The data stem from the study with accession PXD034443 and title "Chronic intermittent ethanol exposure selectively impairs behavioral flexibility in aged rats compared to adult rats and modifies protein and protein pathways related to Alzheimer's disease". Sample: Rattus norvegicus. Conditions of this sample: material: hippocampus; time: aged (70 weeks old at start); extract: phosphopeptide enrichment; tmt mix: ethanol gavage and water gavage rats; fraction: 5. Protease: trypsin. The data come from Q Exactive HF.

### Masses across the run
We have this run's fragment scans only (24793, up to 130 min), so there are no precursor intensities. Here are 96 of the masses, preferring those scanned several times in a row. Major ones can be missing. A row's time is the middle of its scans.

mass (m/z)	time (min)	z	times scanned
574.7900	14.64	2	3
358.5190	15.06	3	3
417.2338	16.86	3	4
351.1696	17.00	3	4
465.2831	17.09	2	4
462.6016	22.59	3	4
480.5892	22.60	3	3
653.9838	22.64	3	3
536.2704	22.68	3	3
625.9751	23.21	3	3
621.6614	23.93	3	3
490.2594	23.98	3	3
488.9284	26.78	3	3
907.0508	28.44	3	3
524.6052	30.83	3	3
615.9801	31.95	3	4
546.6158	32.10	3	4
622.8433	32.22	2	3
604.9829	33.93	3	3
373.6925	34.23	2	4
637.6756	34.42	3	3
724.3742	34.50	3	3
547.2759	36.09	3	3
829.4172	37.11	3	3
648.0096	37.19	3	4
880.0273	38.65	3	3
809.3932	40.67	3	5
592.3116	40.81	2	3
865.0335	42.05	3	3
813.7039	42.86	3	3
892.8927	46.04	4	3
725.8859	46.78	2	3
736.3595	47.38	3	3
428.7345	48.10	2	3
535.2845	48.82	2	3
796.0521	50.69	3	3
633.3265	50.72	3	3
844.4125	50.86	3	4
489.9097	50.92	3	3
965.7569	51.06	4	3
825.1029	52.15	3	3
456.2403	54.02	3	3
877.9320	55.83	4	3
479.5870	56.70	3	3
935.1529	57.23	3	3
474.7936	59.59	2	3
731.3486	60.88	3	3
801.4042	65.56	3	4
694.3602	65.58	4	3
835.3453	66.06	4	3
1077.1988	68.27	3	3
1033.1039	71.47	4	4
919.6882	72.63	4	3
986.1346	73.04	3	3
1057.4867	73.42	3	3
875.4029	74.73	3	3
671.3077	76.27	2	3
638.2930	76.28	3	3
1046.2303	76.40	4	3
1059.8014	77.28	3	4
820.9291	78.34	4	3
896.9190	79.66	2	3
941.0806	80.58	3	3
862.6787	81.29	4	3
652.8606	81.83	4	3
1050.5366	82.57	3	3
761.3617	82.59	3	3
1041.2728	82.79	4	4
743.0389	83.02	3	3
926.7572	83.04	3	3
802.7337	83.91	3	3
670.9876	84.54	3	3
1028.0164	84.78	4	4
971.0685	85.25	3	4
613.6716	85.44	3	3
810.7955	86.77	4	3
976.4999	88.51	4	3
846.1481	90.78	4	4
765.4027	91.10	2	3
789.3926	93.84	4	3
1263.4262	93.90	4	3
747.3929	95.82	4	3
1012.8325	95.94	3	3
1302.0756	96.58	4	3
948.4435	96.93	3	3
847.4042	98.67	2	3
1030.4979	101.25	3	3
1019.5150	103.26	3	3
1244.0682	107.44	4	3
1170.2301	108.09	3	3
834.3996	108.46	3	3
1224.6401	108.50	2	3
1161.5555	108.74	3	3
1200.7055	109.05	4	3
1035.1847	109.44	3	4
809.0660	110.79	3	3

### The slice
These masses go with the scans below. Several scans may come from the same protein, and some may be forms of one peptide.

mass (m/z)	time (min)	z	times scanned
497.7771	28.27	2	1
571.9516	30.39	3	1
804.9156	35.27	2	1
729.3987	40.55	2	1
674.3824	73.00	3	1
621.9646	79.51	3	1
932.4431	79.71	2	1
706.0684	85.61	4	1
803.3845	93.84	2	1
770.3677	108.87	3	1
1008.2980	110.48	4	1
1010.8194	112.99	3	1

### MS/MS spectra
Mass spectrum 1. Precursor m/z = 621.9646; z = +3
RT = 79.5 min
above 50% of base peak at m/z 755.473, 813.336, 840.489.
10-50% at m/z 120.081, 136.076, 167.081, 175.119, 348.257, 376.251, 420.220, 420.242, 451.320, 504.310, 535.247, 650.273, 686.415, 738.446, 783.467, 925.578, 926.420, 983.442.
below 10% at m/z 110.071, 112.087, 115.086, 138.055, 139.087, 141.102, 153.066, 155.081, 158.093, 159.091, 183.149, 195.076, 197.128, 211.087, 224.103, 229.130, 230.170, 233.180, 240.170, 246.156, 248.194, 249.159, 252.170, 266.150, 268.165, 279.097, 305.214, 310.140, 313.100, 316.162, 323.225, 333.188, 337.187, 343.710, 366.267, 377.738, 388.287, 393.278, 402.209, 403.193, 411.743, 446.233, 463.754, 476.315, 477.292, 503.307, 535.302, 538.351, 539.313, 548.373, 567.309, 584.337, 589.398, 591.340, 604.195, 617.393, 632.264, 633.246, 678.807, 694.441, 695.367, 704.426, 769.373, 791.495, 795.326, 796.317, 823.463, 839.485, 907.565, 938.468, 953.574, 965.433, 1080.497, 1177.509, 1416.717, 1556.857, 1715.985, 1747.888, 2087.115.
Marked peaks: y1 175.119 | y2 246.156 | y3 333.188 | y4 420.220 | y5 535.247 | y6 650.273 | y7 813.336 | y8 926.420 | y9 983.442 | y10 1080.497 | b1 376.251 | b2 504.310 | b3 617.393 | b6 938.468 | y1-17 158.093 | y2-17 229.130 | y3-17 316.162 | y4-18 402.209 | y4-17 403.193 | y6-18 632.264 | y6-17 633.246 | y7-18 795.326 | y7-17 796.317 | y9-18 965.433 | b4-98 686.415 | b5-98 783.467 | b6-98 840.489 | b7-98 953.574 | a1 348.257 | a2 476.315 | a3 589.398 | internal-PG 155.081 | internal-PGI 268.165 | internal-YD 279.097 | R-17 immonium 112.087 | Y immonium 136.076 | tag ion 305.214
Candidate peptides:
1. (+304.21)-AQLS(+79.97)PGIYDDSSAR (confidence 0.99)

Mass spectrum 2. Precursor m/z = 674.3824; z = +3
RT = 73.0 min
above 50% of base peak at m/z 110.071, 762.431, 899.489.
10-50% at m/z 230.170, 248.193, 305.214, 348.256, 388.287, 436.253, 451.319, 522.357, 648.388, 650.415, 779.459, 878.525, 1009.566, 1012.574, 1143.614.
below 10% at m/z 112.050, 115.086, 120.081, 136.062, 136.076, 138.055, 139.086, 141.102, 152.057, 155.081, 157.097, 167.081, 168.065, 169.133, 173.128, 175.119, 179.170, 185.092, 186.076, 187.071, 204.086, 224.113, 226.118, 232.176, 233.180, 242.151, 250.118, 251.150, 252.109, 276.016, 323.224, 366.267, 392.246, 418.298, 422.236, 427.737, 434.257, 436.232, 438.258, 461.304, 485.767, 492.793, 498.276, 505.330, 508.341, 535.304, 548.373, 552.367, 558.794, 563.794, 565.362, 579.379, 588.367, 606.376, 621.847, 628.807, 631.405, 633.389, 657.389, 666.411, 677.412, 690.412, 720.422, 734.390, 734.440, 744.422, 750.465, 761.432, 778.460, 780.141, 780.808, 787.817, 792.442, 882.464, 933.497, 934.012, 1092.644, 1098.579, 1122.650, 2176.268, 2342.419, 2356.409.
Marked peaks: y1 451.319 | y2 522.357 | y3 650.415 | y4 779.459 | y5 878.525 | y6 1009.566 | y7 1122.650 | b1 434.257 | b2 535.304 | b3 648.388 | b4 762.431 | b5 899.489 | b6 1012.574 | b7 1143.614 | b8(2+) 621.847 | y2-17 505.330 | y3-17 633.389 | b4-18 744.422 | b5-17 882.464 | b6-17(2+) 498.276 | b7-17(2+) 563.794 | a4 734.440 | internal-NH-28 224.113 | internal-HL 251.150 | internal-NH 252.109 | H immonium 110.071 | tag ion 305.214
Candidate peptides:
1. (+304.21)-ETLNHLMVEQAK(+304.21) (confidence 0.99)

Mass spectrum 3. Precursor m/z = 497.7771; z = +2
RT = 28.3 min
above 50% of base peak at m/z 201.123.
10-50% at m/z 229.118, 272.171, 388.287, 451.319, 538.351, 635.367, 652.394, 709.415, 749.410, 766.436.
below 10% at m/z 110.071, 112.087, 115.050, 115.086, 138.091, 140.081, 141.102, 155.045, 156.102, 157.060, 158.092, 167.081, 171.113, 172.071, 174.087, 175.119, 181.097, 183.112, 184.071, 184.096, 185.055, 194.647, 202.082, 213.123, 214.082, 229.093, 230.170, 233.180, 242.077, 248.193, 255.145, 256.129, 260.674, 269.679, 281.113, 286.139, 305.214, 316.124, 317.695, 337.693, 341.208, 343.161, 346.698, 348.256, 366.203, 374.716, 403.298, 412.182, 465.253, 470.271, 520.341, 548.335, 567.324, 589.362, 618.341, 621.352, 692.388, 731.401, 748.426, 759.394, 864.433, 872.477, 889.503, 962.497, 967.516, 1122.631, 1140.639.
Marked peaks: y1 451.319 | y2 538.351 | y3 652.394 | y4 709.415 | y5 766.436 | b2 229.118 | b3 286.139 | b4 343.161 | y2-18 520.341 | y3-17 635.367 | y4-17 692.388 | y4-17(2+) 346.698 | y5-18 748.426 | y5-17 749.410 | y5-18(2+) 374.716 | a2 201.123 | internal-GG 115.050 | internal-LG 171.113 | internal-GN 172.071 | internal-NS-28 174.087 | internal-NS-18 184.071 | internal-NS 202.082 | internal-GGN 229.093 | internal-GGNS 316.124 | tag ion 305.214
Candidate peptides:
1. DLGGNSK(+304.21) (confidence 0.98)

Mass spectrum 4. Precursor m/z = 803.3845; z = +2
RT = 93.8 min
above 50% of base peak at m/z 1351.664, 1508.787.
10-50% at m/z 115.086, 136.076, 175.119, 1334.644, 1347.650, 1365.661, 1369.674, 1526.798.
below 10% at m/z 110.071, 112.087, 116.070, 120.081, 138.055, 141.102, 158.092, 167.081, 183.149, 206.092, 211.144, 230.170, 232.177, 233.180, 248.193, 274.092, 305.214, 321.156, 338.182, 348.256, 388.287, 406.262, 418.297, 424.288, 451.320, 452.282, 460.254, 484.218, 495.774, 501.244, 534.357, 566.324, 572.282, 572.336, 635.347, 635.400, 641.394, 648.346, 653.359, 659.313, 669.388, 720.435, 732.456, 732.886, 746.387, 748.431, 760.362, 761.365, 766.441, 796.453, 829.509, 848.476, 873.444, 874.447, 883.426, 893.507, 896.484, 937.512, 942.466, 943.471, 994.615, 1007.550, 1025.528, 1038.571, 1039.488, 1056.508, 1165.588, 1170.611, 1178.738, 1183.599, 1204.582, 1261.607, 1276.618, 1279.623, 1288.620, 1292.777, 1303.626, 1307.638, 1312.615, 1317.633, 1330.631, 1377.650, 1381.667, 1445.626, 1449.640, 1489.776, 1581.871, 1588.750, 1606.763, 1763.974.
Marked peaks: y1 175.119 | y2 338.182 | y3 501.244 | y4 572.282 | y5 659.313 | y6 760.362 | y7 873.444 | b1 452.282 | b2 566.324 | y1-17 158.092 | y2-17 321.156 | y3-17 484.218 | y8-98 942.466 | y9-98 1056.508 | b3-98 635.347 | b4-98 748.431 | b7-98 1007.550 | b8-98 1170.611 | a1 424.288 | R-17 immonium 112.087 | F immonium 120.081 | Y immonium 136.076 | tag ion 305.214
Candidate peptides:
1. (+304.21)-FNS(+79.97)ITSAYYR (confidence 0.98)

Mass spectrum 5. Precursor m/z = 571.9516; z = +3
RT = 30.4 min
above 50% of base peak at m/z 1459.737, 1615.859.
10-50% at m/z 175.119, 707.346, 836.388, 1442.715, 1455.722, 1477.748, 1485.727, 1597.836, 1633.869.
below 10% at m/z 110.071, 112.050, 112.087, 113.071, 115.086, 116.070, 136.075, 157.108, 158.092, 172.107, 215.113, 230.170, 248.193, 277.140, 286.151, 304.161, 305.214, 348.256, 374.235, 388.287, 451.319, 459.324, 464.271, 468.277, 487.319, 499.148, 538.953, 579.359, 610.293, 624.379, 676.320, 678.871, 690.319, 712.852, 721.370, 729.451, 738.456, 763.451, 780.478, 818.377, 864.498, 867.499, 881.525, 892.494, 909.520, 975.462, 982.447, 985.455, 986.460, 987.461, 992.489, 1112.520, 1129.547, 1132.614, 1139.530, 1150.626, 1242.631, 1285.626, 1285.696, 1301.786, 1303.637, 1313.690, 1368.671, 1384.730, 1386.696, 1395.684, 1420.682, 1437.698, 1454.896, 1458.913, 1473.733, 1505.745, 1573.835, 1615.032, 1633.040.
Marked peaks: y1 175.119 | y5(2+) 277.140 | y6 610.293 | y7 707.346 | y8 836.388 | y9 992.489 | y10 1129.547 | y11 1242.631 | y1-18 157.108 | y1-17 158.092 | y2-17 215.113 | y3-17 286.151 | y7-17 690.319 | y8-18 818.377 | y9-17 975.462 | y10-17 1112.520 | b2-98 487.319 | b3-98 624.379 | b4-98 780.478 | b5-98 909.520 | b8-98 1150.626 | b9-98 1313.690 | b10-98 1384.730 | b11-98(2+) 721.370 | H immonium 110.071 | R-17 immonium 112.087 | Y immonium 136.075 | tag ion 305.214
Candidate peptides:
1. (+304.21)-S(+79.97)IHREPGSYAGR (confidence 0.99)

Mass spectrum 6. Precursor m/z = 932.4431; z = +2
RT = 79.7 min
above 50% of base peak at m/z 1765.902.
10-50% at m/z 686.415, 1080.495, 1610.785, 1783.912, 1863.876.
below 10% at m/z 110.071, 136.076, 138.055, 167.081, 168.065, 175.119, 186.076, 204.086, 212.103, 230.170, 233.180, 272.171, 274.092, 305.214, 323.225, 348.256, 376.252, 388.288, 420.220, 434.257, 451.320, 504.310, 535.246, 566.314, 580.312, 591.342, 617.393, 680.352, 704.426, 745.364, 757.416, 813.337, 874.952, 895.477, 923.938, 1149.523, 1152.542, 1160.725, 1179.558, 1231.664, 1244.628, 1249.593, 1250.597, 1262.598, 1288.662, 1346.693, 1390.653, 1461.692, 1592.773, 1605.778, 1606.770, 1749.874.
The same neutral mass as scan 1, at another charge and at about the same time. Recurring here: scan 1's b1, b2, b3, y1, y4, y5, y7 and y10.
Marked peaks: y1 175.119 | y4 420.220 | y5 535.246 | y7 813.337 | y10 1080.495 | b1 376.252 | b2 504.310 | b3 617.393 | y11-98 1149.523 | y12-98 1262.598 | y13-98 1390.653 | b4-98 686.415 | b9-98 1231.664 | b10-98 1346.693 | a1 348.256 | prec-17(2+) 923.938 | prec 1863.876 | Y immonium 136.076 | tag ion 305.214
Candidate peptides:
1. (+304.21)-AQLS(+79.97)PGIYDDSSAR (confidence 0.99)

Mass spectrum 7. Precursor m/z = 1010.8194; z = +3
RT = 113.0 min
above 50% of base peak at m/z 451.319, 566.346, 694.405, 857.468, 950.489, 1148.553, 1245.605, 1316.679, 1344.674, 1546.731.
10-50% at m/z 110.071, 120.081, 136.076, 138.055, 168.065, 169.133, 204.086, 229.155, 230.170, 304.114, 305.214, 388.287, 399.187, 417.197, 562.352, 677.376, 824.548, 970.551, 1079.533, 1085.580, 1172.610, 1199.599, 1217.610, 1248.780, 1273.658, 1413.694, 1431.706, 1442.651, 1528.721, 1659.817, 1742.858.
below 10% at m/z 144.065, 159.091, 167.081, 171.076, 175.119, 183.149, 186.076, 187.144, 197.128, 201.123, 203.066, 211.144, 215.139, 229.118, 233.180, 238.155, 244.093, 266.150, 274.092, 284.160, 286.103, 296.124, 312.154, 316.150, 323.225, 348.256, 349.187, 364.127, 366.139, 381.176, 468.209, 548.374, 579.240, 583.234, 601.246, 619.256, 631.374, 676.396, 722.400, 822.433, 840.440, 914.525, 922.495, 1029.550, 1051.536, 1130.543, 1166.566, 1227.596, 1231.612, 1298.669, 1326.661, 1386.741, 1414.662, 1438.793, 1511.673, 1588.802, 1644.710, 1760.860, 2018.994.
Marked peaks: y11 1344.674 | y12 1431.706 | b9 1172.610 | b10 1273.658 | y11-18 1326.661 | y12-18 1413.694 | y12-17 1414.662
Candidate peptides:
1. (+304.21)-SGVSTAT(+79.97)AITDIPSGNLAGS(+79.97)GEAGK(+304.21) with an M+1 precursor (confidence 0.10)
2. (+304.21)-SGVST(+79.97)ATAITDIPSGNLAGS(+79.97)GEAGK(+304.21) with an M+1 precursor (confidence 0.10)
3. (+304.21)-SGVS(+79.97)TATAITDIPSGNLAGS(+79.97)GEAGK(+304.21) with an M+1 precursor (confidence 0.10)

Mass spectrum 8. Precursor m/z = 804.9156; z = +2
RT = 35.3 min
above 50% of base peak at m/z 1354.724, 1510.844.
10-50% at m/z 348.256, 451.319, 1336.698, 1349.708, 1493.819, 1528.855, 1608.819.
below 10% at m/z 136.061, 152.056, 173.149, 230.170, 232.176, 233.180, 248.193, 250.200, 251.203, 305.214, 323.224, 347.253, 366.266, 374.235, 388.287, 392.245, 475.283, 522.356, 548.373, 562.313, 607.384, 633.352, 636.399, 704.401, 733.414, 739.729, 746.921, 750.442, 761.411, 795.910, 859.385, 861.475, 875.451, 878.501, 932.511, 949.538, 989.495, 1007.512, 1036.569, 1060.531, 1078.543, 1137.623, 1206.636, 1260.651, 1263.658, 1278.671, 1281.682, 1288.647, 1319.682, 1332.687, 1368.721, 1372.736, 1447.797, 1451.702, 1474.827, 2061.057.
Marked peaks: y1 451.319 | y2 522.356 | y3 636.399 | y4 750.442 | y5 878.501 | y6 949.538 | y7 1036.569 | y8 1137.623 | b5 859.385 | y4-17 733.414 | y5-17 861.475 | y6-17 932.511 | b2-98 475.283 | b3-98 562.313 | b4-98 633.352 | b5-98 761.411 | b6-98 875.451 | b7-98 989.495 | b8-98 1060.531 | prec-18(2+) 795.910 | prec 1608.819 | tag ion 305.214
Candidate peptides:
1. (+304.21)-S(+79.97)TSAQNNAK(+304.21) (confidence 0.75)
2. (+304.21)-ST(+79.97)SAQNNAK(+304.21) (confidence 0.20)

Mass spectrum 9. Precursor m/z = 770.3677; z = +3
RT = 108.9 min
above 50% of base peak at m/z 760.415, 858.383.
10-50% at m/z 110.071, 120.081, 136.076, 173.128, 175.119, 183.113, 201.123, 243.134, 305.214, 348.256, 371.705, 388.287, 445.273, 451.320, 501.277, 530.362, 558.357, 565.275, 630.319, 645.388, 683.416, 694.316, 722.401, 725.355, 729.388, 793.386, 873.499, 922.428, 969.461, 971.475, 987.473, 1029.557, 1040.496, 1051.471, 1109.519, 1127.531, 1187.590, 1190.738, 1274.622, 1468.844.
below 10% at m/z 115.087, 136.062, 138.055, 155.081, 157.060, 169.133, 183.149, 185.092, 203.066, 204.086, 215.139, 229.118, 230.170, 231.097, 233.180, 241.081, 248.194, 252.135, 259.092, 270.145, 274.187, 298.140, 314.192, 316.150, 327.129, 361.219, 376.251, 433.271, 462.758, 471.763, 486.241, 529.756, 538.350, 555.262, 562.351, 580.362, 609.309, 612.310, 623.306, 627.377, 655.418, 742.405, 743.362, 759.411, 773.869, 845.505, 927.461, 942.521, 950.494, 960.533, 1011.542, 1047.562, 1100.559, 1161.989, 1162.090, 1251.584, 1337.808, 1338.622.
Marked peaks: y1 175.119 | y2 274.187 | y3 361.219 | y5 565.275 | y6 694.316 | y7 793.386 | y8 922.428 | y9 1051.471 | y11 1251.584 | y12 1338.622 | b1 376.251 | b4 743.362 | b5 858.383 | b6 971.475 | y5-64 501.277 | y6-64 630.319 | y7-64 729.388 | y9-64 987.473 | y10-64 1100.559 | y11-64 1187.590 | y12-64 1274.622 | b2-98 445.273 | b3-98 558.357 | b4-98 645.388 | b4-18 725.355 | b5-98 760.415 | b6-98 873.499 | b7-98 960.533 | b7-18 1040.496 | b8-98 1047.562 | b8-18 1127.531 | a1 348.256 | internal-LS-28 173.128 | internal-LS-18 183.113 | internal-LS 201.123 | internal-SD 203.066 | internal-LE-28 215.139 | internal-DL 229.118 | internal-EE-28 231.097 | internal-EE-18 241.081 | internal-LE 243.134 | internal-EE 259.092 | internal-LSD-18 298.140 | internal-LSD 316.150 | tag ion 305.214
Candidate peptides:
1. (+304.21)-AS(+79.97)LSDLSSLEEVEGM(+15.99)SVR (confidence 0.98)

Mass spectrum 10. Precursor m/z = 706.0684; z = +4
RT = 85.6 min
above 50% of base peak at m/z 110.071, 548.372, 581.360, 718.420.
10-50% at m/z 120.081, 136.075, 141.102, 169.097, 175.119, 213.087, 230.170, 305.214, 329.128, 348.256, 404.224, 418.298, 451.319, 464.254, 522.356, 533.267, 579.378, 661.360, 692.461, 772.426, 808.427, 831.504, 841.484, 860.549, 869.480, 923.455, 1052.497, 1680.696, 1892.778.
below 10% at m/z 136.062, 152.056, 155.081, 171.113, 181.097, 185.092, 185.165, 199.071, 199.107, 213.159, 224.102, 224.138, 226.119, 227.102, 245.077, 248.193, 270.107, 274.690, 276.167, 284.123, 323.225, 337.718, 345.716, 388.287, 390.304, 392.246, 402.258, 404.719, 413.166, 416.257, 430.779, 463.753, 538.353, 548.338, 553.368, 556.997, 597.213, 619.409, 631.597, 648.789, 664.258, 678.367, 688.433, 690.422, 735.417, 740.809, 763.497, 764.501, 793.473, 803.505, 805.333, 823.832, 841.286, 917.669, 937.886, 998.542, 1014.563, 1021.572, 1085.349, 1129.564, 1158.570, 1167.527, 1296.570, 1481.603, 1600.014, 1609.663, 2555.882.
Marked peaks: nothing assigned
Candidate peptides: unassigned

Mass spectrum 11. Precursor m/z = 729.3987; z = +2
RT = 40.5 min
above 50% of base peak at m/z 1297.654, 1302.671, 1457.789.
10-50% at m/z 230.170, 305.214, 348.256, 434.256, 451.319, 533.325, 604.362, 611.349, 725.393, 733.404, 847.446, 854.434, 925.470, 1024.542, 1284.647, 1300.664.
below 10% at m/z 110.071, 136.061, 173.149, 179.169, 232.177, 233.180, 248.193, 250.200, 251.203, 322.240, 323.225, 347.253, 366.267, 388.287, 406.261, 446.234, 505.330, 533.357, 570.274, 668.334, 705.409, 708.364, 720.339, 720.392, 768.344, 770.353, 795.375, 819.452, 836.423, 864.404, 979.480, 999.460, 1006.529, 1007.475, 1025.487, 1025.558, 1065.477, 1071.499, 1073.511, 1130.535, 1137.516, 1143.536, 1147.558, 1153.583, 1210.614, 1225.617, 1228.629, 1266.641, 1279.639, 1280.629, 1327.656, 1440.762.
Marked peaks: y1 451.319 | y2 611.349 | y3 725.393 | y4 854.434 | y5 925.470 | y6 1024.542 | b1 434.256 | b2 533.325 | b3 604.362 | b4 733.404 | b5 847.446 | b6 1007.475 | y3-17 708.364 | y4-18 836.423 | y6-18 1006.529 | a1 406.261 | a2 505.330 | a4 705.409 | a5 819.452 | a6 979.480 | prec-18(2+) 720.392 | prec 1457.789 | tag ion 305.214
Candidate peptides:
1. (+304.21)-EVAENC(+57.02)K(+304.21) (confidence 0.99)

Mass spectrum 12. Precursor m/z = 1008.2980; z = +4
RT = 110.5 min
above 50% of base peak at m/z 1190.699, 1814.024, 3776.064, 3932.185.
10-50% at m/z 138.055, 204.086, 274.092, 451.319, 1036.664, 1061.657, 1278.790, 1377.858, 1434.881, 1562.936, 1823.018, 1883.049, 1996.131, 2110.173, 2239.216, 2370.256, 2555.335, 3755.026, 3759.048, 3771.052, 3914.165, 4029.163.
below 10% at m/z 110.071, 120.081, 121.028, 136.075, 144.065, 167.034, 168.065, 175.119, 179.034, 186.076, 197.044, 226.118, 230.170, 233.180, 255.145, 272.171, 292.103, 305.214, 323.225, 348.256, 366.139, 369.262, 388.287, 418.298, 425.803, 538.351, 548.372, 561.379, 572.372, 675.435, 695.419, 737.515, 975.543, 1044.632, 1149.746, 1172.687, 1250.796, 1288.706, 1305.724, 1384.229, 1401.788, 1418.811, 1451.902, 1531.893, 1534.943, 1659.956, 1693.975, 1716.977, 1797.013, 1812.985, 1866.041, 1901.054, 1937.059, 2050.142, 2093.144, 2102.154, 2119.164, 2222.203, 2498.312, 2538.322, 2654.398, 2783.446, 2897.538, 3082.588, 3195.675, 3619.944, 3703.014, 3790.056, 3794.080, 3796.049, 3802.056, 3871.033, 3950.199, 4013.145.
Marked peaks: y1 175.119 | y2 272.171 | y6 695.419 | y9 1061.657 | y10 1190.699 | y11 1305.724 | y12 1418.811 | y13 1531.893 | y14 1659.956 | y15 1716.977 | y16 1814.024 | b1 737.515 | b1(2+) 369.262 | b2(2+) 425.803 | b4 1036.664 | b5 1149.746 | b6 1278.790 | b7 1377.858 | b8 1434.881 | b9 1562.936 | b10 1693.975 | b11 1823.018 | b12 1937.059 | b13 2050.142 | y2-17 255.145 | y9-17 1044.632 | y10-18 1172.687 | y11-17 1288.706 | y12-17 1401.788 | y16-17 1797.013 | y17-98 1883.049 | y18-98 1996.131 | y19-98 2110.173 | y20-98 2239.216 | y21-98 2370.256 | y22-98 2498.312 | y23-98 2555.335 | y24-98 2654.398 | y25-98 2783.446 | y28-98 3082.588 | y29-98 3195.675 | b14-98 2119.164 | a6 1250.796 | a9 1534.943 | tag ion 305.214
Candidate peptides:
1. (+304.21)-K(+304.21)IGELEVGQMENIS(+79.97)PGQIIDEPIRPVNIPR (confidence 0.99)

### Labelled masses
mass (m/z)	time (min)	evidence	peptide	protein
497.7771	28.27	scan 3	DLGGNSK(+304.21)	Idh3a
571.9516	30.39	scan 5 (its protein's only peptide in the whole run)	(+304.21)-S(+79.97)IHREPGSYAGR	Htr2a (rests on one peptide)
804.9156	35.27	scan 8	(+304.21)-S(+79.97)TSAQNNAK(+304.21) (site uncertain)	Mdh2
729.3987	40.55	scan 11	(+304.21)-EVAENC(+57.02)K(+304.21)	Idh3a
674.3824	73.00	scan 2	(+304.21)-ETLNHLMVEQAK(+304.21)	Myo5a
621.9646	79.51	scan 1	(+304.21)-AQLS(+79.97)PGIYDDSSAR	Ncor1
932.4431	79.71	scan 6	(+304.21)-AQLS(+79.97)PGIYDDSSAR	Ncor1
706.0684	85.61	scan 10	unassigned	-
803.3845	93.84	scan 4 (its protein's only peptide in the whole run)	(+304.21)-FNS(+79.97)ITSAYYR	Rab12 (rests on one peptide)
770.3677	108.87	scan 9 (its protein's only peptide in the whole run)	(+304.21)-AS(+79.97)LSDLSSLEEVEGM(+15.99)SVR	Rnf34 (rests on one peptide)
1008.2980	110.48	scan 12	(+304.21)-K(+304.21)IGELEVGQMENIS(+79.97)PGQIIDEPIRPVNIPR	Myo5a
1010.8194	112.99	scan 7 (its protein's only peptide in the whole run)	(+304.21)-SGVSTAT(+79.97)AITDIPSGNLAGS(+79.97)GEAGK(+304.21) with an M+1 precursor (only a guess)	Coro1b, if the peptide is right (rests on one peptide)

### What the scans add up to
- Scans 2 and 12: 2 peptides of Unconventional myosin-Va (Myo5a, Q9QYF3). These scans cover residues 1039-1050 and 1412-1441 of its 1828 residues.
- Scans 3 and 11: 2 peptides of Isocitrate dehydrogenase [NAD] subunit alpha, mitochondrial (Idh3a, Q99NA5). These scans cover residues 217-223 and 344-350 of its 366 residues.